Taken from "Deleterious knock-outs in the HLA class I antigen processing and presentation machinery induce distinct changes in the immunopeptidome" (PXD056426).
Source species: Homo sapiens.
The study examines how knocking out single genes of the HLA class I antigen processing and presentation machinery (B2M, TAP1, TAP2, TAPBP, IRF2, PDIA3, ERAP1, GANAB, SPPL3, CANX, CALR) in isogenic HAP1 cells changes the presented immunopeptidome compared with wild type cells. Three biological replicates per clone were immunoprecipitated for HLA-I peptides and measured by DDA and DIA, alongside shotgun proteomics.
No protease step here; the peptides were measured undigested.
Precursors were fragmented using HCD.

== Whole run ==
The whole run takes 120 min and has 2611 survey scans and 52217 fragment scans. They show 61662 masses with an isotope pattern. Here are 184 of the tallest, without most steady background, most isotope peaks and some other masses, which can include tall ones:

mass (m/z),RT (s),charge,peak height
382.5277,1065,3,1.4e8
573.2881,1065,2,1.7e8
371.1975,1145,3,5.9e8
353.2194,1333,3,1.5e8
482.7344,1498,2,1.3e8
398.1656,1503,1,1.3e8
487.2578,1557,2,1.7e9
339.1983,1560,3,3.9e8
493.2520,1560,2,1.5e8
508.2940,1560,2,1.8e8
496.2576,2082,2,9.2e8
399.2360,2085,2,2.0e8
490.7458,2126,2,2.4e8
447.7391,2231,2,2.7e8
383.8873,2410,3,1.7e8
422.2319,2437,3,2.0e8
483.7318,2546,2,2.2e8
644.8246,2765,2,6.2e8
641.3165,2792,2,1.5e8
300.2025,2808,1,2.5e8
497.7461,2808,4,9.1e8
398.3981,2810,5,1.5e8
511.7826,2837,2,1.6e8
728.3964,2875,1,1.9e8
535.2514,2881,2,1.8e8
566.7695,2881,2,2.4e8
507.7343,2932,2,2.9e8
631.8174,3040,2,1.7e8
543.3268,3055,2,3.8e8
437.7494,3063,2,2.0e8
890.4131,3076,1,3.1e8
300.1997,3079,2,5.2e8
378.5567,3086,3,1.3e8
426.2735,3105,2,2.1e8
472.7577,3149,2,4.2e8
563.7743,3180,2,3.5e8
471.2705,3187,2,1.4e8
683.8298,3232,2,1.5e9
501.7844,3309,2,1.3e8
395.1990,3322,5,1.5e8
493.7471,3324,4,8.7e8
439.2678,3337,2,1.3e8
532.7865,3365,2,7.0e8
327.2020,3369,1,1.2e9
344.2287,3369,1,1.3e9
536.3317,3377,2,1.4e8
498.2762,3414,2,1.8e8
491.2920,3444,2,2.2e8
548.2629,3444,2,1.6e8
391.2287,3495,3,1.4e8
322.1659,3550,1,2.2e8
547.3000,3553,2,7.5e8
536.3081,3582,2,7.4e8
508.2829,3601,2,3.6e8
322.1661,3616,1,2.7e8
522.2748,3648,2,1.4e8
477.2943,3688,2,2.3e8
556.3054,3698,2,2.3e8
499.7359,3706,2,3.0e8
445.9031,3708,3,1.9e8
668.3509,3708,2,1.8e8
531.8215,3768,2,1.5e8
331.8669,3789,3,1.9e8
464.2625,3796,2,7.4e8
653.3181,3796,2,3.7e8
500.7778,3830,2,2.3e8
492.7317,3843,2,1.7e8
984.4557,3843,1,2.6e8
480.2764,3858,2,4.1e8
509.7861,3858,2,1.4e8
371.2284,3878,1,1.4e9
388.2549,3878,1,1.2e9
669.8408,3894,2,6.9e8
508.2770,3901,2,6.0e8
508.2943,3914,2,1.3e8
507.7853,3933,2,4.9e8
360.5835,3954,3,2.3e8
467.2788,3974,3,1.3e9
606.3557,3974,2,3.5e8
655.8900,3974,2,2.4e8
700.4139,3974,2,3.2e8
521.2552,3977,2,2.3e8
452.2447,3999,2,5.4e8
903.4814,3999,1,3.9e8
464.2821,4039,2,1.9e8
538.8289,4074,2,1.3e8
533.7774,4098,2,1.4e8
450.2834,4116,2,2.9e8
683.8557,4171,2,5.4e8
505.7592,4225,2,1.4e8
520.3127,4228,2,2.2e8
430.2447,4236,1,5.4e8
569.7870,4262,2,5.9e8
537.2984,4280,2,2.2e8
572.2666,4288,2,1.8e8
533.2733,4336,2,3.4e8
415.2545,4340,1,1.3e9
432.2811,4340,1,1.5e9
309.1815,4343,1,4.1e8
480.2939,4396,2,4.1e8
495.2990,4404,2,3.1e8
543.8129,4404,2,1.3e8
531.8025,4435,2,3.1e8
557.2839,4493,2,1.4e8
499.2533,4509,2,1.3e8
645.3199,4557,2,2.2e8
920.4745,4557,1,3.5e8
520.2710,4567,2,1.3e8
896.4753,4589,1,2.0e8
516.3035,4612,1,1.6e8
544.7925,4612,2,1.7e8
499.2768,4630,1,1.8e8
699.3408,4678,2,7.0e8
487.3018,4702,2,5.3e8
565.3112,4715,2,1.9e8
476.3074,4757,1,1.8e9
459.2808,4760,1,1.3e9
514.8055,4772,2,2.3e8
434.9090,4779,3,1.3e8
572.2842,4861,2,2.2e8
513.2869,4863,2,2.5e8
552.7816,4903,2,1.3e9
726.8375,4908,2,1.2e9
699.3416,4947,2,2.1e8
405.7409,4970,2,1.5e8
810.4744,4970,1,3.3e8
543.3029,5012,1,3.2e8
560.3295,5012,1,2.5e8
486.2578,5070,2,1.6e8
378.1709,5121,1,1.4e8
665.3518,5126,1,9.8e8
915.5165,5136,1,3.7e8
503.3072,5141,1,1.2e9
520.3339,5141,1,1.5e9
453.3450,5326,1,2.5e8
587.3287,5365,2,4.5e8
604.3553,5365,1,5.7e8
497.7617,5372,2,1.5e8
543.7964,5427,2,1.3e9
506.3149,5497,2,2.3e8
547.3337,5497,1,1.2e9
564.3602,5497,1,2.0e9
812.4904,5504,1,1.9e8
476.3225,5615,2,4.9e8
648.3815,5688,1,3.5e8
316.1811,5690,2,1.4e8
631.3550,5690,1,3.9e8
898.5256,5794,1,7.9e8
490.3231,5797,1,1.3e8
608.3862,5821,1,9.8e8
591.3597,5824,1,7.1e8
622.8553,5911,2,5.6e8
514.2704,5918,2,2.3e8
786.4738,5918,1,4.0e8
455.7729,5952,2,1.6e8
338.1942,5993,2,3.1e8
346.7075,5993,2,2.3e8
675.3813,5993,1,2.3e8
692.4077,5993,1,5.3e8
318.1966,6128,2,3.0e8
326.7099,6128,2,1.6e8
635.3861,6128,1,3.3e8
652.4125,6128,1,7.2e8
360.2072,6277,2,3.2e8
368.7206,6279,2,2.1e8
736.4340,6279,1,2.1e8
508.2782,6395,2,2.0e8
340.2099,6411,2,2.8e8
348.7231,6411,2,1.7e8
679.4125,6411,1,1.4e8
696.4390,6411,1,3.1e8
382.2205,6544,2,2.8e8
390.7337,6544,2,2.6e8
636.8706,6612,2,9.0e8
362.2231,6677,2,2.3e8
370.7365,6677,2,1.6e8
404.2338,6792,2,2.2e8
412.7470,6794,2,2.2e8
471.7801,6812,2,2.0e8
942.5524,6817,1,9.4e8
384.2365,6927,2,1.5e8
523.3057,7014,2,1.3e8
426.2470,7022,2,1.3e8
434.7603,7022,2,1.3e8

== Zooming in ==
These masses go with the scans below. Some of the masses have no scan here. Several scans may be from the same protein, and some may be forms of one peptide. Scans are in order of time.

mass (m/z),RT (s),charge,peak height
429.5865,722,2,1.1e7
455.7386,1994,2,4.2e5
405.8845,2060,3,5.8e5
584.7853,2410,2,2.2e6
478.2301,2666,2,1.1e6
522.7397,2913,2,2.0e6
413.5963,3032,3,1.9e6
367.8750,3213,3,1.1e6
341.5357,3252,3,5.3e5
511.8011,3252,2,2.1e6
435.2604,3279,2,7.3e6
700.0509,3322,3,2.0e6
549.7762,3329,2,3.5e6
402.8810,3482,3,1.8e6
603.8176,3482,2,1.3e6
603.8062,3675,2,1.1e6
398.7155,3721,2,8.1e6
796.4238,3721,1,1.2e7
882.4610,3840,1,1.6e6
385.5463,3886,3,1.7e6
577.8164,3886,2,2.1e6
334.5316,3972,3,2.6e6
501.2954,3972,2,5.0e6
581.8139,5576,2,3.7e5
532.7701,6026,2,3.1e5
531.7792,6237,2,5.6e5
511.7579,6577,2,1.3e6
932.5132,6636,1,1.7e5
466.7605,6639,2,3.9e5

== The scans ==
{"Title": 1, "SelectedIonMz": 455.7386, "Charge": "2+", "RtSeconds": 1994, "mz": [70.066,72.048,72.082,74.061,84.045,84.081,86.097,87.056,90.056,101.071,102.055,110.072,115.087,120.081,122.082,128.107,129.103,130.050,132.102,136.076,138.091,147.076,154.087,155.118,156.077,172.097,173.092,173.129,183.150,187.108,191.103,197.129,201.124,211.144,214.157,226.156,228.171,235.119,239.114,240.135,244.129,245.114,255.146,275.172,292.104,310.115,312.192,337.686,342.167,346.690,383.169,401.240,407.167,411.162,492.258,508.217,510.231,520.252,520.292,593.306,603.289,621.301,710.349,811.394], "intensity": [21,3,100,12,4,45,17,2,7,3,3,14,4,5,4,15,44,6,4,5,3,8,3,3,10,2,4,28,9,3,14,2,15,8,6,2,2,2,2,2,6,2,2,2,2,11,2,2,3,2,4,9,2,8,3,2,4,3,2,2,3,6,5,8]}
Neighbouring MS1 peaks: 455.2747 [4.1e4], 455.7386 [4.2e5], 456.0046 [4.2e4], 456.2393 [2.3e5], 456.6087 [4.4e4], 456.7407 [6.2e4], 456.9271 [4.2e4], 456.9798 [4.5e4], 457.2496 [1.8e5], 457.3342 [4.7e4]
Matched peaks:
90.056  y1+ +A
191.103  y2+ +T
401.240  y4+ +PI
710.349  y7+ +GDH
811.394  y8+ +T
201.124  b2+ +VT
510.231  b5+ +GDH
173.092  y2-H2O+
520.292  y5-H2O+
240.135  b3-H2O+
173.129  a2+
183.150  internal PI-CO
211.144  internal PI
235.119  internal HP
310.115  internal GDH
312.192  internal PIT
407.167  internal GDHP
411.162  internal TGDH
70.066  Imm-P
72.082  Imm-V
74.061  Imm-T
86.097  Imm-L/I
110.072  Imm-H
ID: VTGDHPITA
ID confidence: 0.98

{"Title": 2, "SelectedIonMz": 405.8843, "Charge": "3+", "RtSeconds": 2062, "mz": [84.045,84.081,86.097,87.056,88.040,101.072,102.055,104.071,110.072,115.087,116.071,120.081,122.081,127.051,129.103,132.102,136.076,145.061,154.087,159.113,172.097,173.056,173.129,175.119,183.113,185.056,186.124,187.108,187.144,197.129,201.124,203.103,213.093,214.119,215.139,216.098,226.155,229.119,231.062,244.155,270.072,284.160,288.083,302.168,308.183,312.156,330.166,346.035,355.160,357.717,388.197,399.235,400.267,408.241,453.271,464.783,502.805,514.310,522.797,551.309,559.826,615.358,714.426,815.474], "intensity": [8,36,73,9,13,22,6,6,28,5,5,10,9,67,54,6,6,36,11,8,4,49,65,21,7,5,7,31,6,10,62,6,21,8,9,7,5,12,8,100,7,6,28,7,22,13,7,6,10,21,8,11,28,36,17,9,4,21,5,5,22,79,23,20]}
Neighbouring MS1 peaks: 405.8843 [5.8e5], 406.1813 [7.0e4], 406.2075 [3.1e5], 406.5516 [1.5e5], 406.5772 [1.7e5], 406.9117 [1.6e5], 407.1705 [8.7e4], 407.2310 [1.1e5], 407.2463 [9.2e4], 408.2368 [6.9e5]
Matched peaks:
175.119  y1+ +R
400.267  y3+ +PK
514.310  y4+ +N
615.358  y5+ +T
308.183  y5++
714.426  y6+ +V
357.717  y6++
815.474  y7+ +T
408.241  y7++
464.783  y8++ +L
173.056  b2+ +GD
288.083  b3+ +D
399.235  y7-H2O++
270.072  b3-H2O+
145.061  a2+
312.156  internal DLT-H2O
330.166  internal DLT
84.081  Imm-K-NH3
86.097  Imm-L/I
87.056  Imm-N
88.040  Imm-D
ID: GDDLTVTNPKR
ID confidence: 0.99

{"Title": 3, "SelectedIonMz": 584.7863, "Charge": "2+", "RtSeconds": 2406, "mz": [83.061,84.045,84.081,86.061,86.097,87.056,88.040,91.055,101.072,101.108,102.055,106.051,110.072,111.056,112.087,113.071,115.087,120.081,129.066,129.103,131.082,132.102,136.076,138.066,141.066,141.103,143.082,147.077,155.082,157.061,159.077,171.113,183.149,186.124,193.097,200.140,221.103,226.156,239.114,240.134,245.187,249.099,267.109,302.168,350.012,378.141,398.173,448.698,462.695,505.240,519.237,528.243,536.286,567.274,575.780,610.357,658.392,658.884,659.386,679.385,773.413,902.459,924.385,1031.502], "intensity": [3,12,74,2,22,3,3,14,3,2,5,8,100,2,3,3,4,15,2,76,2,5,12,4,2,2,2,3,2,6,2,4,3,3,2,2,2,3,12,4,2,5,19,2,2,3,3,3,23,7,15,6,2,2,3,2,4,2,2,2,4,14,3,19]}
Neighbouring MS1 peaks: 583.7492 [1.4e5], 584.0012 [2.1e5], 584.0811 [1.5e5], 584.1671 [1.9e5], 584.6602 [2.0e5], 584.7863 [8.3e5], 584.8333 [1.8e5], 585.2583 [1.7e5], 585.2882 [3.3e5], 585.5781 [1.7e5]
Matched peaks:
132.102  y1+ +L
245.187  y2+ +L
658.392  y5+ +RQE
773.413  y6+ +D
902.459  y7+ +E
1031.502  y8+ +E
267.109  b2+ +HE
398.173  b6++
924.385  b7+ +E
462.695  b7++
519.237  b8++ +L
249.099  b2-H2O+
378.141  b3-H2O+
239.114  a2+
575.780  p-H2O++
84.045  Imm-E-H2O
86.097  Imm-L/I
88.040  Imm-D
101.072  Imm-Q
102.055  Imm-E
110.072  Imm-H
112.087  Imm-R-NH3
ID: HEEDRQELL
ID confidence: 0.99

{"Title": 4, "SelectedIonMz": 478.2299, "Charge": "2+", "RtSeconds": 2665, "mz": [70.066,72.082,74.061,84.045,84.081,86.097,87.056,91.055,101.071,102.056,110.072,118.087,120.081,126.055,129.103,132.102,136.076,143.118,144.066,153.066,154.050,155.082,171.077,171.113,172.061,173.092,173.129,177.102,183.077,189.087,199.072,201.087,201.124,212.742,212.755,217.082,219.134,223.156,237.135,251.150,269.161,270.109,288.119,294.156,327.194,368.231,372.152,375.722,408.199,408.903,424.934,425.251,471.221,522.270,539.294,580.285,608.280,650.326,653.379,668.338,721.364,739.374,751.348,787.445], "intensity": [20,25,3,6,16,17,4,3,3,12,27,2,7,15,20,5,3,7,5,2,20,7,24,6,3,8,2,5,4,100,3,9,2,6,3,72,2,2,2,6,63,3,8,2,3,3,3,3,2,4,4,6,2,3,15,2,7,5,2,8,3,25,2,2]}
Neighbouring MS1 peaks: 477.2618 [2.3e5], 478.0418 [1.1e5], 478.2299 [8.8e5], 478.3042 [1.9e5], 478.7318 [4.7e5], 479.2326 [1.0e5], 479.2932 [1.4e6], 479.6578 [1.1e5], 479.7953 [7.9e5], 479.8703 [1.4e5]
Matched peaks:
132.102  y1+ +L
269.161  y2+ +H
368.231  y3+ +V
425.251  y4+ +G
539.294  y5+ +N
668.338  y6+ +E
739.374  y7+ +A
217.082  b2+ +SE
288.119  b3+ +A
251.150  y2-H2O+
522.270  y5-NH3+
650.326  y6-H2O+
721.364  y7-H2O+
199.072  b2-H2O+
270.109  b3-H2O+
189.087  a2+
173.092  internal EA-CO
183.077  internal EA-H2O
201.087  internal EA
237.135  internal VH
294.156  internal GVH
372.152  internal AENG
408.199  internal NGVH
72.082  Imm-V
84.045  Imm-E-H2O
86.097  Imm-L/I
87.056  Imm-N
102.056  Imm-E
110.072  Imm-H
ID: SEAENGVHL
ID confidence: 0.99

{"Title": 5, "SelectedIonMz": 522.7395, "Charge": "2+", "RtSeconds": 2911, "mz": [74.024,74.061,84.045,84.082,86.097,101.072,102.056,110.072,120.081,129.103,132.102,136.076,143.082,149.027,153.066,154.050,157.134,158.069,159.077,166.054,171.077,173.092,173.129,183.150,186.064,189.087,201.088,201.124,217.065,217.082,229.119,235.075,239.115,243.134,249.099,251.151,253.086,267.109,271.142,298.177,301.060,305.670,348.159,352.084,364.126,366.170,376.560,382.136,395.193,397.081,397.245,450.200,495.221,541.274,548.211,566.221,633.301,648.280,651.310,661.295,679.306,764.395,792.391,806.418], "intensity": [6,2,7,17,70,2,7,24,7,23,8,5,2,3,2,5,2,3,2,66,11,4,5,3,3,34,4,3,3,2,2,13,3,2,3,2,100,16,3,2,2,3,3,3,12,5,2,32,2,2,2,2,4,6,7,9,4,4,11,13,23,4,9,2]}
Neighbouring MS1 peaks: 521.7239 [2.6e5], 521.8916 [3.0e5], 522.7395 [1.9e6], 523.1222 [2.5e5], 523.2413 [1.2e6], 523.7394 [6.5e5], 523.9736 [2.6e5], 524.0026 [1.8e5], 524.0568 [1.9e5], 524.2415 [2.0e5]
Matched peaks:
166.054  y1+ +M(ox)
253.086  y2+ +S
366.170  y3+ +I
267.109  b2+ +HE
382.136  b3+ +D
566.221  b5+ +PS
679.306  b6+ +I
792.391  b7+ +I
189.087  y2-CH4SO+
235.075  y2-H2O+
348.159  y3-H2O+
249.099  b2-H2O+
364.126  b3-H2O+
548.211  b5-H2O+
661.295  b6-H2O+
239.115  a2+
651.310  a6+
764.395  a7+
173.129  internal SI-CO
201.124  internal SI
298.177  internal PSI
84.045  Imm-E-H2O
86.097  Imm-L/I
102.056  Imm-E
110.072  Imm-H
ID: HEDPSIISM(ox)
ID confidence: 0.99

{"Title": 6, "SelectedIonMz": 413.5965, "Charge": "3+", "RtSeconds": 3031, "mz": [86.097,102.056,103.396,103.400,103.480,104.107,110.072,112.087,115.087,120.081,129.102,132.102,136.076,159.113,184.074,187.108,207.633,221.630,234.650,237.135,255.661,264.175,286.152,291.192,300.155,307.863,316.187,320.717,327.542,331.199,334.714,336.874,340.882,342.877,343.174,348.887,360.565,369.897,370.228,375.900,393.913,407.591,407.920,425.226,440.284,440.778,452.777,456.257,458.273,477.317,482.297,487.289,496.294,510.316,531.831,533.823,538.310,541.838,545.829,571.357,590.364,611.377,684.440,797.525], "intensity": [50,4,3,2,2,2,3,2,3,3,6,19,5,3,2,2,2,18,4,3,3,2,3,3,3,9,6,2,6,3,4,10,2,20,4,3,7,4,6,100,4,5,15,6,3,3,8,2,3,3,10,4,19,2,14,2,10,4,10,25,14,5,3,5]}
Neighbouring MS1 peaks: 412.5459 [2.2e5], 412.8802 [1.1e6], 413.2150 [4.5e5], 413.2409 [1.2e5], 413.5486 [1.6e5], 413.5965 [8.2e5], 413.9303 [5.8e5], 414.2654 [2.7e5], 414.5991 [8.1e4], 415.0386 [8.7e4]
Matched peaks:
132.102  y1+ +L
571.357  y5+
684.440  y6+ +I
797.525  y7+ +I
477.317  y8++ +R
541.838  y9++ +E
286.152  b2+ +RE
221.630  b3++ +R
334.714  b5++ +II
425.226  b3-NH3+
538.310  b4-NH3+
452.777  b7-NH3++
496.294  b8-NH3++
545.829  b9-NH3++
407.591  p-H2O+++
407.920  p-NH3+++
86.097  Imm-L/I
102.056  Imm-E
112.087  Imm-R-NH3
ID: RERIIPRSVL
ID confidence: 0.99

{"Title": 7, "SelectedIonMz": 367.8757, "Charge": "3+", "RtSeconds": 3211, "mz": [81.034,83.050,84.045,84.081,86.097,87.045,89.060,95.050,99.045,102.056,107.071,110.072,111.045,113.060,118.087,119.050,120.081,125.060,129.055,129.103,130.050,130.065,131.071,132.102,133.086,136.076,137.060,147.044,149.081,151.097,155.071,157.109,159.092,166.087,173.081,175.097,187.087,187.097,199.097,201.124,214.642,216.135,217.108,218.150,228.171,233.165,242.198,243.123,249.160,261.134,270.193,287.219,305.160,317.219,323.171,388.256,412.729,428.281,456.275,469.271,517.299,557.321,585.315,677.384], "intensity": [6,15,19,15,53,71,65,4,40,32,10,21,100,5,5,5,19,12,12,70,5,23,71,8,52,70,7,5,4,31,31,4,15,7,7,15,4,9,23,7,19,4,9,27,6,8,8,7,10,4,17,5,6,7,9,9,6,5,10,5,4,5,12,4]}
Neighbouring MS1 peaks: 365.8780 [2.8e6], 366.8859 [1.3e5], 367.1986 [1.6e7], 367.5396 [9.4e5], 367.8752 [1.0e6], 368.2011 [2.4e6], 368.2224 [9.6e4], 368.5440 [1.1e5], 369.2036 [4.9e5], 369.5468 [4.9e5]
Matched peaks:
218.150  y2+ +KA
317.219  y3+ +V
388.256  y4+ +A
517.299  y5+ +E
270.193  b2+ +RL
456.275  b3+ +W
585.315  b4+ +E
201.124  y2-NH3+
242.198  a2+
428.281  a3+
557.321  a4+
84.045  Imm-E-H2O
84.081  Imm-K-NH3
86.097  Imm-L/I
102.056  Imm-E
159.092  Imm-W
ID: RLWEEAVKA
ID confidence: 0.90

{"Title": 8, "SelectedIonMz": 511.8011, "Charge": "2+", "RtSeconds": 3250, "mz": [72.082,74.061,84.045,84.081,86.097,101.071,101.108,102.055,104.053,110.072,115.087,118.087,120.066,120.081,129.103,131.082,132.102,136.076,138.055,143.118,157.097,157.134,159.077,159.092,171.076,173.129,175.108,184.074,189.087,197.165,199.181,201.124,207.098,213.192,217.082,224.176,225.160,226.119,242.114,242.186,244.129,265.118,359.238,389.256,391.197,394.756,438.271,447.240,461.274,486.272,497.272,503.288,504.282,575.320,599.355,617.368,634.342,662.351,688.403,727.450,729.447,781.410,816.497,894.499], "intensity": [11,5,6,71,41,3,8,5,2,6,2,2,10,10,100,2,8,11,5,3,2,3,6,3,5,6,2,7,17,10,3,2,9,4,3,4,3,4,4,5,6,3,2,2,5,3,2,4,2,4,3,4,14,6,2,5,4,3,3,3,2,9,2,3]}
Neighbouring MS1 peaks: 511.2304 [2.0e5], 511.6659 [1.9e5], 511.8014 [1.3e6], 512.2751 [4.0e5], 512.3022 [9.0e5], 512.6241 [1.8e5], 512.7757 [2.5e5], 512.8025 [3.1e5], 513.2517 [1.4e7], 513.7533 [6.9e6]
Matched peaks:
120.066  y1+ +T
207.098  y2+ +S
634.342  y6+
781.410  y7+ +F
894.499  y8+ +L
242.186  b2+ +KL
389.256  b3+ +F
504.282  b4+ +D
816.497  b7+ +KIA
102.055  y1-H2O+
189.087  y2-H2O+
224.176  b2-H2O+
225.160  b2-NH3+
486.272  b4-H2O+
244.129  b4-NH3++
727.450  b6-H2O+
101.108  a1+
503.288  p-NH3++
391.197  internal FDK
74.061  Imm-T
84.081  Imm-K-NH3
86.097  Imm-L/I
120.081  Imm-F
ID: KLFDKIAST
ID confidence: 0.98

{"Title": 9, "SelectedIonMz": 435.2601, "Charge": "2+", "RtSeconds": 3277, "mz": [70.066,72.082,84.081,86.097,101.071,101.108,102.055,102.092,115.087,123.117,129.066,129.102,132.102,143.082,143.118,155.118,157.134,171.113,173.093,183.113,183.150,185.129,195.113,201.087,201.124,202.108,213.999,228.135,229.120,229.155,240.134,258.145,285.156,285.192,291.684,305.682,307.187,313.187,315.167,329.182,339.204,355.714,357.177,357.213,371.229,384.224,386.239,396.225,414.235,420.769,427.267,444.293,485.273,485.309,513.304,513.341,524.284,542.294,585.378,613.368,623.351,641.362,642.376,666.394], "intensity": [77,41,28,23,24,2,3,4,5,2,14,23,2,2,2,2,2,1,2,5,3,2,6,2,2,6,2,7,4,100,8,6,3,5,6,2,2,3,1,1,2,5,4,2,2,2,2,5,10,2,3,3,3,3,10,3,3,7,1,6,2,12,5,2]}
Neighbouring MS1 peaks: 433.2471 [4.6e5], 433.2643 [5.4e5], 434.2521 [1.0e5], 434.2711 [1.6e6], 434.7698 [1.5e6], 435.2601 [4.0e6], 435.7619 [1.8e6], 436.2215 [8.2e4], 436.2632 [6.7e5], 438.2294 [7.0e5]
Matched peaks:
132.102  y1+ +L
229.155  y2+ +P
513.341  y5+ +KGV
371.229  y7++ +VE
129.066  b2+ +GA
228.135  b3+ +V
357.177  b4+ +E
485.273  b5+ +K
542.294  b6+ +G
641.362  b7+ +V
524.284  b6-H2O+
623.351  b7-H2O+
101.071  a2+
329.182  a4+
613.368  a7+
143.118  internal AV-CO
171.113  internal AV
201.124  internal VE-CO
229.120  internal VE
240.134  internal EK-H2O
258.145  internal EK
285.192  internal KGV
315.167  internal EKG
339.204  internal VEK-H2O
357.213  internal VEK
414.235  internal VEKG
70.066  Imm-P
72.082  Imm-V
84.081  Imm-K-NH3
86.097  Imm-L/I
101.108  Imm-K
102.055  Imm-E
ID: GAVEKGVPL
ID confidence: 0.99

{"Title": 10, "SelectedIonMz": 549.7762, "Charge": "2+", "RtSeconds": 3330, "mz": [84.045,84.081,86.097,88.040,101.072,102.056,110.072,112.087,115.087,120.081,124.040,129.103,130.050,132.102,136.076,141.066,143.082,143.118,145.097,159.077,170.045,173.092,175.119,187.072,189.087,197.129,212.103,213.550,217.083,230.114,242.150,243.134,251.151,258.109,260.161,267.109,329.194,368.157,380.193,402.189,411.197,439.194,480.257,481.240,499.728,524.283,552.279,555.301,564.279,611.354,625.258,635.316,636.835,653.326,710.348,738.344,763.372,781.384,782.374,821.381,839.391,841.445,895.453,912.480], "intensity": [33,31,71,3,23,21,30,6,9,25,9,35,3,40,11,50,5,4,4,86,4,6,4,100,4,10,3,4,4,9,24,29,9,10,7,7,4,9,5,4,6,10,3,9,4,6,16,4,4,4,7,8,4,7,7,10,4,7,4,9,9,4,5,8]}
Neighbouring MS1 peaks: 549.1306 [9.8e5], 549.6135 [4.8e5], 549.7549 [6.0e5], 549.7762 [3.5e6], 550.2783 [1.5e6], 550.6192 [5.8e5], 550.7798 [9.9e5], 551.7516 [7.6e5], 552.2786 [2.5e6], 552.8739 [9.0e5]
Matched peaks:
132.102  y1+ +L
260.161  y2+ +Q
611.354  y5+ +HLT
841.445  y7+ +TE
912.480  y8+ +A
187.072  b2+ +GE
258.109  b3+ +A
625.258  b6+ +TEH
738.344  b7+ +L
839.391  b8+ +T
242.150  y2-H2O+
243.134  y2-NH3+
895.453  y8-NH3+
821.381  b8-H2O+
411.197  b8-H2O++
159.077  a2+
230.114  a3+
710.348  a7+
145.097  internal AT-CO
173.092  internal AT
251.151  internal HL
267.109  internal EH
368.157  internal TEH
380.193  internal EHL
439.194  internal ATEH
480.257  internal HLTQ
481.240  internal TEHL
84.045  Imm-E-H2O
86.097  Imm-L/I
101.072  Imm-Q
102.056  Imm-E
110.072  Imm-H
ID: GEATEHLTQL
ID confidence: 0.99

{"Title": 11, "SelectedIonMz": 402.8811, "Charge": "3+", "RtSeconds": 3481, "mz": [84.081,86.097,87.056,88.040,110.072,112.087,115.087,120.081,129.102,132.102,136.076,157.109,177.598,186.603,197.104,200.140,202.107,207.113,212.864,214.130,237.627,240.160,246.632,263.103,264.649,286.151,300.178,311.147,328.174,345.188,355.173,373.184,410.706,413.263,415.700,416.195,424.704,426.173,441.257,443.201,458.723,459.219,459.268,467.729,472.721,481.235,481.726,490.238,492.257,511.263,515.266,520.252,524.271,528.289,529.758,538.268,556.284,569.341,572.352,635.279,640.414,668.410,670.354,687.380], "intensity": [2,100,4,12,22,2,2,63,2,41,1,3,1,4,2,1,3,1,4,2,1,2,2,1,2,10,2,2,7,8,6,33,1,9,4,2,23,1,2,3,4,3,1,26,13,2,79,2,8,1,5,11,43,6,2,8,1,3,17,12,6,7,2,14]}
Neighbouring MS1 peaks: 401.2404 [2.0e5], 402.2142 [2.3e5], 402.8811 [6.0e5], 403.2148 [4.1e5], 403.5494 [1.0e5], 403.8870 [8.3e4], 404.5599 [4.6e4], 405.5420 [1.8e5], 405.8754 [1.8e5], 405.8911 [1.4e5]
Matched peaks:
132.102  y1+ +L
572.352  y5+
687.380  y6+ +D
286.151  b2+ +RE
373.184  b3+ +S
520.252  b4+ +F
635.279  b5+ +D
424.704  b7++ +GR
481.726  b8++ +N
538.268  b9++ +I
670.354  y6-NH3+
355.173  b3-H2O+
415.700  b7-H2O++
416.195  b7-NH3++
472.721  b8-H2O++
529.758  b9-NH3++
345.188  a3+
492.257  a4+
214.130  internal GR
263.103  internal FD
328.174  internal GRN
441.257  internal GRNI
443.201  internal DGRN
86.097  Imm-L/I
87.056  Imm-N
88.040  Imm-D
112.087  Imm-R-NH3
120.081  Imm-F
ID: RESFDGRNIL
ID confidence: 0.99

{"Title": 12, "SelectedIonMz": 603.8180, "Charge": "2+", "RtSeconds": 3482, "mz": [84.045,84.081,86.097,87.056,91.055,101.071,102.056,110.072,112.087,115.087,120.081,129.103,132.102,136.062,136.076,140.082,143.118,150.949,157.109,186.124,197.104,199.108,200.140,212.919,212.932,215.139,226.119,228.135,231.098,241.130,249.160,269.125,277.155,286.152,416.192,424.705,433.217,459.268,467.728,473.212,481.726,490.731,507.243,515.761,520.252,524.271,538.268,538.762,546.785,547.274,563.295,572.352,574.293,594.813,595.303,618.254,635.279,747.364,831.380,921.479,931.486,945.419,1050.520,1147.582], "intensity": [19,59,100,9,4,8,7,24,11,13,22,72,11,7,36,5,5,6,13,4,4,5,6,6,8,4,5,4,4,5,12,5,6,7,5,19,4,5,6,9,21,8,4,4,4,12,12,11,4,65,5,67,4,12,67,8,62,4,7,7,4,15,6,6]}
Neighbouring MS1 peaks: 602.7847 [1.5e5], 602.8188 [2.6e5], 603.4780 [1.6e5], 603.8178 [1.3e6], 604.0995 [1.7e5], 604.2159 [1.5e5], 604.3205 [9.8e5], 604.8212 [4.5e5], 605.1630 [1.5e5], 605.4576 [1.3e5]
Same neutral mass as scan 11, at another charge and at about the same time. Recurring here: scan 11's b2+, b4+, b5+, b7++, b8++, b9++, y1+ and y5+.
Matched peaks:
132.102  y1+ +L
572.352  y5+
921.479  y8+ +SFD
1050.520  y9+ +E
286.152  b2+ +RE
520.252  b4+ +SF
635.279  b5+ +D
424.705  b7++ +GR
481.726  b8++ +N
538.268  b9++ +I
269.125  b2-NH3+
618.254  b5-NH3+
831.380  b7-NH3+
416.192  b7-NH3++
945.419  b8-NH3+
473.212  b8-NH3++
594.813  p-H2O++
595.303  p-NH3++
200.140  internal NI-CO
228.135  internal NI
84.045  Imm-E-H2O
86.097  Imm-L/I
87.056  Imm-N
102.056  Imm-E
112.087  Imm-R-NH3
120.081  Imm-F
ID: RESFDGRNIL
ID confidence: 0.99

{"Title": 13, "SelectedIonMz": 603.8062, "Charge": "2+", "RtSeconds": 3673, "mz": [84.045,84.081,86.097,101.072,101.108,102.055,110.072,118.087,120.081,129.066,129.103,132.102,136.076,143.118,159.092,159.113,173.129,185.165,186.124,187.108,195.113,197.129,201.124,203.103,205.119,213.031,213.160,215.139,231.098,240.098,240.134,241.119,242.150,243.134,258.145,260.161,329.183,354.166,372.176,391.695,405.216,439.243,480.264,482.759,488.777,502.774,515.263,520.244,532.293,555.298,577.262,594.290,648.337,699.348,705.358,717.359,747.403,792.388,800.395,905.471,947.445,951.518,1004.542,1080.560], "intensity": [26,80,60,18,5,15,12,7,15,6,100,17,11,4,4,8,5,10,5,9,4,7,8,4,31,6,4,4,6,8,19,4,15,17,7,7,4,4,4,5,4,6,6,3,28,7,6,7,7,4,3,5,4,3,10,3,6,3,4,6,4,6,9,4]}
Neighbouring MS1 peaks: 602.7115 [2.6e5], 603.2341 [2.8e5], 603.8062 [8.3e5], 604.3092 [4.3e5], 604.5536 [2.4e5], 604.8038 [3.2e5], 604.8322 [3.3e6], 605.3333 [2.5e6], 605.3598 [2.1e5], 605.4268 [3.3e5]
Matched peaks:
132.102  y1+ +L
260.161  y2+ +Q
258.145  b2+ +KE
329.183  b3+ +A
515.263  b4+ +W
717.359  b6+ +TT
947.445  b8+ +TE
242.150  y2-H2O+
243.134  y2-NH3+
372.176  y3-NH3+
240.134  b2-H2O+
241.119  b2-NH3+
699.348  b6-H2O+
800.395  b7-H2O+
101.108  a1+
84.045  Imm-E-H2O
84.081  Imm-K-NH3
86.097  Imm-L/I
101.072  Imm-Q
102.055  Imm-E
159.092  Imm-W
ID: KEAWTTTEQL
ID confidence: 0.99

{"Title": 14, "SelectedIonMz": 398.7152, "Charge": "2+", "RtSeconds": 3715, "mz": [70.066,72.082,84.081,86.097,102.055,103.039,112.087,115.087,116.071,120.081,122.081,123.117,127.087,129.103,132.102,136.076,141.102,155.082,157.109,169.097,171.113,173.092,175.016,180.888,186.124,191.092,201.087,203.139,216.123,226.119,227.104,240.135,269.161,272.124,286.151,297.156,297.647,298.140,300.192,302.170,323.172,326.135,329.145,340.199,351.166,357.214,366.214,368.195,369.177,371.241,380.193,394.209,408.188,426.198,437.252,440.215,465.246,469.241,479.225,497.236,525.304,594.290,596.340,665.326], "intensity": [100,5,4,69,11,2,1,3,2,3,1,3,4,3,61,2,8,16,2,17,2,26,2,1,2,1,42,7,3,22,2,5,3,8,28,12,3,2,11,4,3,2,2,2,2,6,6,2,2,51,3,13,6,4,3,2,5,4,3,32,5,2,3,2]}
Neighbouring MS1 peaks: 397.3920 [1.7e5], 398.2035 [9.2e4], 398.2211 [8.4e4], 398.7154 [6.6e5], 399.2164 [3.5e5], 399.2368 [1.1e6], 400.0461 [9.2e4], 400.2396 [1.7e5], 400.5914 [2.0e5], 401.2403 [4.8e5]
Matched peaks:
132.102  y1+ +L
203.139  y2+ +A
300.192  y3+ +P
357.214  y4+ +G
525.304  y6+ +PA
596.340  y7+ +A
201.087  b2+ +AE
272.124  b3+ +A
369.177  b4+ +P
440.215  b5+ +A
497.236  b6+ +G
594.290  b7+ +P
665.326  b8+ +A
351.166  b4-H2O+
479.225  b6-H2O+
173.092  a2+
469.241  a6+
127.087  internal GP-CO
141.102  internal AP-CO
155.082  internal GP
169.097  internal AP
226.119  internal PAG
240.135  internal APA
297.156  internal APAG
298.140  internal EAP
323.172  internal PAGP
394.209  internal PAGPA
70.066  Imm-P
86.097  Imm-L/I
102.055  Imm-E
ID: AEAPAGPAL
ID confidence: 0.99

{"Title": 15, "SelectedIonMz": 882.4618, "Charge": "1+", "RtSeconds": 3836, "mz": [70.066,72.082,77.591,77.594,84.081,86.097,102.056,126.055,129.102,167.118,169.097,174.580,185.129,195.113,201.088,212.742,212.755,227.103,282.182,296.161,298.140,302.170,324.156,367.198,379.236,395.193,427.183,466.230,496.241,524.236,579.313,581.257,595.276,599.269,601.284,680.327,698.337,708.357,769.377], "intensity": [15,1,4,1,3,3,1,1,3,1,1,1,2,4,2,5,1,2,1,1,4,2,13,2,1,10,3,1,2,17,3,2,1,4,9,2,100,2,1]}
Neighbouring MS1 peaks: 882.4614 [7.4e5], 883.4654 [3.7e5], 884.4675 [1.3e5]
Matched peaks:
601.284  y6+
698.337  y7+ +P
769.377  y8+ +A
185.129  b2+ +IA
282.182  b3+ +P
379.236  b4+ +P
579.313  b6+ +EA
708.357  b7+ +E
680.327  y7-H2O+
167.118  internal PP-CO
169.097  internal AP
195.113  internal PP
201.088  internal EA
227.103  internal PE
298.140  internal PEA
324.156  internal PPE
395.193  internal APPE
427.183  internal PEAE
524.236  internal PPEAE
581.257  internal PPEAEG
70.066  Imm-P
72.082  Imm-V
86.097  Imm-L/I
102.056  Imm-E
ID: IAPPEAEGV
ID confidence: 0.99

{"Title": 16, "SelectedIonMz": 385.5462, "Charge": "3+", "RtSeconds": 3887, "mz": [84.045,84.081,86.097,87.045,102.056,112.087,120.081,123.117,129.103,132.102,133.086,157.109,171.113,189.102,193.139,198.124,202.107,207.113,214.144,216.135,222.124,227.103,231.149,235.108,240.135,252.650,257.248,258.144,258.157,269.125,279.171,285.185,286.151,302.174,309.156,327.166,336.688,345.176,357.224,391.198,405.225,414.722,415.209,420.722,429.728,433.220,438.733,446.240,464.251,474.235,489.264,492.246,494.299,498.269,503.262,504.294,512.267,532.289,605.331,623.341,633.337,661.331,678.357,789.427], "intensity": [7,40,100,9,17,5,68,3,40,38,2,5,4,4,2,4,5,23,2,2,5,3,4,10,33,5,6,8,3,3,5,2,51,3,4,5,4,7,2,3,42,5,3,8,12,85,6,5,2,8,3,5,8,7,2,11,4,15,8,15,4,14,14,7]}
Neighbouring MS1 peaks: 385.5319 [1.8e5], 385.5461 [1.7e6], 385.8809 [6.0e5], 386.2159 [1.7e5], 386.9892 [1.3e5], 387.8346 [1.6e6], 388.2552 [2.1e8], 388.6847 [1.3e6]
Matched peaks:
132.102  y1+ +L
279.171  y2+ +F
494.299  y4+ +KS
623.341  y5+ +E
286.151  b2+ +RE
433.220  b3+ +F
532.289  b4+ +V
661.331  b5+ +E
789.427  b6+ +K
438.733  b7++ +S
512.267  b8++ +F
605.331  y5-H2O+
269.125  b2-NH3+
415.209  b3-H2O+
429.728  b7-H2O++
503.262  b8-H2O++
258.157  a2+
405.225  a3+
504.294  a4+
633.337  a5+
198.124  internal KS-H2O
207.113  internal SF-CO
216.135  internal KS
235.108  internal SF
240.135  internal EK-H2O
258.144  internal EK
327.166  internal EKS-H2O
345.176  internal EKS
492.246  internal EKSF
84.045  Imm-E-H2O
84.081  Imm-K-NH3
86.097  Imm-L/I
102.056  Imm-E
112.087  Imm-R-NH3
120.081  Imm-F
ID: REFVEKSFL
ID confidence: 0.99

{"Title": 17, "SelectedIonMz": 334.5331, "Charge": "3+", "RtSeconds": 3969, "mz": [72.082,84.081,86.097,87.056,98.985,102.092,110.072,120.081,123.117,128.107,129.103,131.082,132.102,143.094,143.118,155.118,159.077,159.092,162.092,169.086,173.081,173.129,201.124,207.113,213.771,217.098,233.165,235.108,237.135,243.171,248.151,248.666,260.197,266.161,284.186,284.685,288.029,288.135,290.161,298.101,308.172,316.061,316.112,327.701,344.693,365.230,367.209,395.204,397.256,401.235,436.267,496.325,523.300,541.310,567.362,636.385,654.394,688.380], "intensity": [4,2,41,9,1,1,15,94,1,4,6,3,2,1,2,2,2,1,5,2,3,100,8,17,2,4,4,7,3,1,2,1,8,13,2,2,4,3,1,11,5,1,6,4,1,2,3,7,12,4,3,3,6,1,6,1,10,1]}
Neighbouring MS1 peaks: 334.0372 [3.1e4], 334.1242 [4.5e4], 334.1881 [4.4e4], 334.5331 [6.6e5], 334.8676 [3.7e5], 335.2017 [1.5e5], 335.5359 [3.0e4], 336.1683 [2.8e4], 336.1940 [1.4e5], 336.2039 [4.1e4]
Matched peaks:
132.102  y1+ +I
260.197  y2+ +K
397.256  y3+ +H
496.325  y4+ +V
248.666  y4++
567.362  y5+ +A
284.186  y5++
654.394  y6+ +S
327.701  y6++
401.235  y7++ +F
201.124  b2+ +SL
243.171  y2-NH3+
636.385  y6-H2O+
173.129  a2+
131.082  internal SA-CO
159.077  internal SA
207.113  internal FS-CO
217.098  internal FS-H2O
235.108  internal FS
237.135  internal VH
266.161  internal HK
308.172  internal AVH
365.230  internal VHK
395.204  internal SAVH
436.267  internal AVHK
72.082  Imm-V
84.081  Imm-K-NH3
86.097  Imm-L/I
110.072  Imm-H
120.081  Imm-F
ID: SLFSAVHKI
ID confidence: 0.99

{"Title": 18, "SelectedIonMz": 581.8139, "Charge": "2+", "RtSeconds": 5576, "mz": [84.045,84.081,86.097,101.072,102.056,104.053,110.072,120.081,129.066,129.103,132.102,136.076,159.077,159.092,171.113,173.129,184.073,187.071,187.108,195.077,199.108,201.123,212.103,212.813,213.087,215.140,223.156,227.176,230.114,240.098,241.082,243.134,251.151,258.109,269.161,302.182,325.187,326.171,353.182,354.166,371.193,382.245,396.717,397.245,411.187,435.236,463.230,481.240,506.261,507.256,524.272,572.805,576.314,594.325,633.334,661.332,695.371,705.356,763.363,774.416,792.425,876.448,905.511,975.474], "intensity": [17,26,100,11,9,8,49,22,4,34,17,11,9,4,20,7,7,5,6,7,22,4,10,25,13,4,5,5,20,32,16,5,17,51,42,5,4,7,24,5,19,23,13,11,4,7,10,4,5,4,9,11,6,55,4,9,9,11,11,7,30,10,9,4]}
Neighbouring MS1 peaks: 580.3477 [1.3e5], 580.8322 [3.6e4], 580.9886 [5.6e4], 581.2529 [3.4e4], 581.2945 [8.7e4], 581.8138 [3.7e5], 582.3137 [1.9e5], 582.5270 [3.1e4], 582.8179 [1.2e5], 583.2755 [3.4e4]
Matched peaks:
132.102  y1+ +L
269.161  y2+ +H
382.245  y3+ +L
594.325  y5+ +PD
695.371  y6+ +T
792.425  y7+ +P
396.717  y7++
905.511  y8+ +L
258.109  b2+ +QE
371.193  b3+ +L
251.151  y2-H2O+
576.314  y5-H2O+
774.416  y7-H2O+
240.098  b2-H2O+
241.082  b2-NH3+
353.182  b3-H2O+
354.166  b3-NH3+
763.363  b7-H2O+
876.448  b8-H2O+
507.256  b9-H2O++
101.072  a1+
230.114  a2+
572.805  p-H2O++
171.113  internal PT-CO
199.108  internal PT
213.087  internal PD
215.140  internal EL-CO
243.134  internal EL
326.171  internal PDL
411.187  internal PTPD
463.230  internal PDLH
524.272  internal PTPDL
661.332  internal PTPDLH
84.045  Imm-E-H2O
86.097  Imm-L/I
102.056  Imm-E
110.072  Imm-H
ID: QELPTPDLHL
ID confidence: 0.99

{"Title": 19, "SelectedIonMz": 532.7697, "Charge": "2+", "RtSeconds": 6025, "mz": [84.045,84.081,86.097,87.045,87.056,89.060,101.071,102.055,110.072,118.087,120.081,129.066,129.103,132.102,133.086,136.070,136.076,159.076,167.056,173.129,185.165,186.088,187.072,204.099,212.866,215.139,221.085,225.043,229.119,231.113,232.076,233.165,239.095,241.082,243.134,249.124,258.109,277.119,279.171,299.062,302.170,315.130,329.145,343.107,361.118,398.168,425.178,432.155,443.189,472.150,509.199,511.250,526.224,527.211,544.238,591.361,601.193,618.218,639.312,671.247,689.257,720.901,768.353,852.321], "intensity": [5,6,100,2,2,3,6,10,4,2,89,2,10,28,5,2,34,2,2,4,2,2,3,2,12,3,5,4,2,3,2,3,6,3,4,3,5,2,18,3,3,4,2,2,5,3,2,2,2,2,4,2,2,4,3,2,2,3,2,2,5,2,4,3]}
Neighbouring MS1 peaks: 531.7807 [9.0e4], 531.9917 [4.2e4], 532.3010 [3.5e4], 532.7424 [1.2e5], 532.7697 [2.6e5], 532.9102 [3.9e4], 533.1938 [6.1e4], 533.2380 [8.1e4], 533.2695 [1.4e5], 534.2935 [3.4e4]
Matched peaks:
132.102  y1+ +L
279.171  y2+ +F
258.109  b2+ +QE
315.130  b3+ +G
443.189  b4+ +Q
544.238  b5+ +T
241.082  b2-NH3+
425.178  b4-H2O+
526.224  b5-H2O+
527.211  b5-NH3+
639.312  b6-H2O+
768.353  b7-H2O+
101.071  a1+
159.076  internal EG-CO
186.088  internal GQ
187.072  internal EG
215.139  internal TL
243.134  internal LE
249.124  internal EF-CO
277.119  internal EF
84.045  Imm-E-H2O
86.097  Imm-L/I
102.055  Imm-E
120.081  Imm-F
ID: QEGQTLEFL
ID confidence: 0.99

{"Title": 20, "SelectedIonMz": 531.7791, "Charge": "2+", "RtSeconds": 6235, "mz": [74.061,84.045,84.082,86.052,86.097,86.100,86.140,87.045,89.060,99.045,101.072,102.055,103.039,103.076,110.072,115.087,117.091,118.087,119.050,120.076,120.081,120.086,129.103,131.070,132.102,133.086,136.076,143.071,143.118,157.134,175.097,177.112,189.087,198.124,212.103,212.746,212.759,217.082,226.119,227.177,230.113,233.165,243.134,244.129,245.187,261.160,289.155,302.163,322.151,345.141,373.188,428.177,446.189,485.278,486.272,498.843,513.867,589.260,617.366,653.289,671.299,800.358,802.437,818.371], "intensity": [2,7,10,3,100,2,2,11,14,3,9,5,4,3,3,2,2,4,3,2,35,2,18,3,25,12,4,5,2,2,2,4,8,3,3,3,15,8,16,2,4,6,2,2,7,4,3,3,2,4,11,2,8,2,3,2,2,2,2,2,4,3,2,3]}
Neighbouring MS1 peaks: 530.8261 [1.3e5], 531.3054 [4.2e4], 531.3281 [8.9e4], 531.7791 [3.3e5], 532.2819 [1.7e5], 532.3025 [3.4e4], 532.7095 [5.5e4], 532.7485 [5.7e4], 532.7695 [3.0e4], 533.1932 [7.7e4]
Matched peaks:
132.102  y1+ +L
245.187  y2+ +L
617.366  y5+ +PQF
217.082  b2+ +SE
345.141  b3+ +Q
446.189  b4+ +T
671.299  b6+ +PQ
818.371  b7+ +F
227.177  y2-H2O+
428.177  b4-H2O+
653.289  b6-H2O+
800.358  b7-H2O+
189.087  a2+
198.124  internal PQ-CO
212.103  internal QT-H2O
226.119  internal PQ
230.113  internal QT
233.165  internal FL-CO
261.160  internal FL
373.188  internal PQF
486.272  internal PQFL
74.061  Imm-T
84.045  Imm-E-H2O
86.097  Imm-L/I
101.072  Imm-Q
102.055  Imm-E
120.081  Imm-F
ID: SEQTPQFLL
ID confidence: 0.99

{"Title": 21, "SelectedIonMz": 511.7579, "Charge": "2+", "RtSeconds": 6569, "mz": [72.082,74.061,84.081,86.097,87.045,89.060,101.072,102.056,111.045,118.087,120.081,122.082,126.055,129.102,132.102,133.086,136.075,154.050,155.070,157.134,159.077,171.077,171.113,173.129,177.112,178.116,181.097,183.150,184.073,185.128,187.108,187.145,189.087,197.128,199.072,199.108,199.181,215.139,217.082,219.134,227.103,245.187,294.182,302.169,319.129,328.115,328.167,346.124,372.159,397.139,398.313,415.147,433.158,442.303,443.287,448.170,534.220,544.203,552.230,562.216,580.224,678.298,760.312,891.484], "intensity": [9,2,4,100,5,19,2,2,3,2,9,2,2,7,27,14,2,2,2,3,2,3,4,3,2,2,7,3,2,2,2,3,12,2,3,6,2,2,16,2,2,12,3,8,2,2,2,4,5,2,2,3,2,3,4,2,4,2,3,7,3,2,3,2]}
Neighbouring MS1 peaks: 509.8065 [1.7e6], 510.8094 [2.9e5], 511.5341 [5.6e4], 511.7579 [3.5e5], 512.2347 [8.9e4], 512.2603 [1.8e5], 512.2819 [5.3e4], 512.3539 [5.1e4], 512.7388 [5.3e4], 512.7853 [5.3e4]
Matched peaks:
132.102  y1+ +L
245.187  y2+ +L
443.287  y4+ +PT
217.082  b2+ +SE
346.124  b3+ +E
433.158  b4+ +S
580.224  b5+ +F
199.072  b2-H2O+
328.115  b3-H2O+
415.147  b4-H2O+
562.216  b5-H2O+
760.312  b7-H2O+
189.087  a2+
552.230  a5+
171.113  internal PT-CO
181.097  internal PT-H2O
187.145  internal TL-CO
197.128  internal TL-H2O
199.108  internal PT
215.139  internal TL
74.061  Imm-T
86.097  Imm-L/I
102.056  Imm-E
120.081  Imm-F
ID: SEESFPTLL
ID confidence: 0.99

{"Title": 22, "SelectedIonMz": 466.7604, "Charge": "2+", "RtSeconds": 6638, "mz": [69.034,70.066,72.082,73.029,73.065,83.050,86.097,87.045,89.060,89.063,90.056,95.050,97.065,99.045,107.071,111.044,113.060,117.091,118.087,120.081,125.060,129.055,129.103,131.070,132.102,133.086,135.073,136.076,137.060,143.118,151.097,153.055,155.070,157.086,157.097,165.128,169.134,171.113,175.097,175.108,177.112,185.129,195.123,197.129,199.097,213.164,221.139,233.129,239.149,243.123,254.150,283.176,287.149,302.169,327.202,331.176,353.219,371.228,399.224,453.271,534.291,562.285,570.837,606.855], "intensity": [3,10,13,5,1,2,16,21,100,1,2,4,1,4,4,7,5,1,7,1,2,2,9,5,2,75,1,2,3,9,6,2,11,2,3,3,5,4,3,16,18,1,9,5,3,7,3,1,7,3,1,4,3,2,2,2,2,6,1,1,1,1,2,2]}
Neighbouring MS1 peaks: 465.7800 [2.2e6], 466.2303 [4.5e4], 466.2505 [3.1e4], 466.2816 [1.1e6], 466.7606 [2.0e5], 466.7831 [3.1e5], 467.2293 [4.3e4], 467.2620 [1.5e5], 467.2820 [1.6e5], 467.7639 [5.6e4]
Matched peaks:
118.087  y1+ +V
175.108  y2+ +G
371.228  y4+ +PV
534.291  y5+ +Y
171.113  b2+ +GL
399.224  b4+ +LD
562.285  b5+ +Y
157.097  y2-H2O+
353.219  y4-H2O+
143.118  a2+
70.066  Imm-P
72.082  Imm-V
86.097  Imm-L/I
136.076  Imm-Y
ID: GLLDYPVGV
ID confidence: 0.99

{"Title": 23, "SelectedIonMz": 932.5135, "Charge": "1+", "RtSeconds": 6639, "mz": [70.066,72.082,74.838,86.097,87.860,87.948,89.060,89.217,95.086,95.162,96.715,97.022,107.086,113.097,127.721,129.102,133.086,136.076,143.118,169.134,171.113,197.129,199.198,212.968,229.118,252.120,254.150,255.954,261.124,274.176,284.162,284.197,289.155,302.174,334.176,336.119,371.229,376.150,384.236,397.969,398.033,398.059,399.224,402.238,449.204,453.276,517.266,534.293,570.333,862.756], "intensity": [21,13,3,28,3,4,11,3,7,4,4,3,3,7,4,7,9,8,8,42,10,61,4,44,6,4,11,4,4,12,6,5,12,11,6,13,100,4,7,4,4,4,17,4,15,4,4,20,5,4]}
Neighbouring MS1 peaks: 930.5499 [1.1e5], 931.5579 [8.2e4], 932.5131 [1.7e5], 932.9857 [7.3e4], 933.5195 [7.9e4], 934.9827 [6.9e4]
The same neutral mass as scan 22, at another charge and at about the same time. Shared peaks include scan 22's b2+, b4+, y4+ and y5+.
Matched peaks:
274.176  y3+ +VGV
371.229  y4+ +P
534.293  y5+ +Y
171.113  b2+ +GL
284.197  b3+ +L
399.224  b4+ +D
143.118  a2+
169.134  internal PV-CO
197.129  internal PV
229.118  internal LD
254.150  internal PVG
261.124  internal YP
376.150  internal DYP
70.066  Imm-P
72.082  Imm-V
86.097  Imm-L/I
136.076  Imm-Y
ID: GLLDYPVGV
ID confidence: 0.98

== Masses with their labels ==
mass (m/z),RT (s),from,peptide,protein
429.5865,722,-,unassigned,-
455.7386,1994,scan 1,VTGDHPITA,ATP1A1 (or a close relative)
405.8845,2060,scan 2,GDDLTVTNPKR,ENO1 (or a close relative)
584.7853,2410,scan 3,HEEDRQELL,MAPK6
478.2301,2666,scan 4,SEAENGVHL,KMT2E
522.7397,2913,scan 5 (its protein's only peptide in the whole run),HEDPSIISM(ox),NOL8 (rests on one peptide)
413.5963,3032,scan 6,RERIIPRSVL,NAP1L1
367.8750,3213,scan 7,RLWEEAVKA,VEZF1
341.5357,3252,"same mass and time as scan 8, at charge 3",KLFDKIAST,PIK3C2A
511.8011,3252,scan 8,KLFDKIAST,PIK3C2A
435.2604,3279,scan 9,GAVEKGVPL,ENO1
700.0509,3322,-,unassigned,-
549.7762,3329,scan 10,GEATEHLTQL,LAMB2
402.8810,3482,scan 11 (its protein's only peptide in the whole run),RESFDGRNIL,ASCC1 (rests on one peptide)
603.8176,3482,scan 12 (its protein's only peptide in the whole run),RESFDGRNIL,ASCC1 (rests on one peptide)
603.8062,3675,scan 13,KEAWTTTEQL,PIK3C2A
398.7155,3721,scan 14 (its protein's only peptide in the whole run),AEAPAGPAL,NCBP3 (rests on one peptide)
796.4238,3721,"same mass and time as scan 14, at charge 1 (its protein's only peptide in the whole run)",AEAPAGPAL,NCBP3 (rests on one peptide)
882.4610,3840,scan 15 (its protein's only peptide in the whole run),IAPPEAEGV,PPTC7 (rests on one peptide)
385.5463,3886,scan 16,REFVEKSFL,GMDS
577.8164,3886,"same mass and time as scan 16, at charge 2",REFVEKSFL,GMDS
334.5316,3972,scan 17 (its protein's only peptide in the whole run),SLFSAVHKI,ERLIN2 (rests on one peptide)
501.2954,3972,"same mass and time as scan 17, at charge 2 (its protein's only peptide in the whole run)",SLFSAVHKI,ERLIN2 (rests on one peptide)
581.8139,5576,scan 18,QELPTPDLHL,KLF5
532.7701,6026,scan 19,QEGQTLEFL,LAMB2
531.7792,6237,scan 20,SEQTPQFLL,MCM8
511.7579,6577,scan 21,SEESFPTLL,KNTC1
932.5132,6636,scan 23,GLLDYPVGV,STOX1
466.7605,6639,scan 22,GLLDYPVGV,STOX1

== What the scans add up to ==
- Scans 2 and 9: 2 peptides of Alpha-enolase (ENO1, P06733). These scans cover residues 122-130 and 317-327 of its 434 residues. 1 of the peptides could also come from a close relative.
- Scans 8 and 13: 2 peptides of Phosphatidylinositol 4-phosphate 3-kinase C2 domain-containing subunit alpha (PIK3C2A, O00443). These scans cover residues 225-233 and 677-686 of its 1686 residues.
- Scans 10 and 19: 2 peptides of Laminin subunit beta-2 (LAMB2, P55268). These scans cover residues 603-611 and 1270-1279 of its 1798 residues.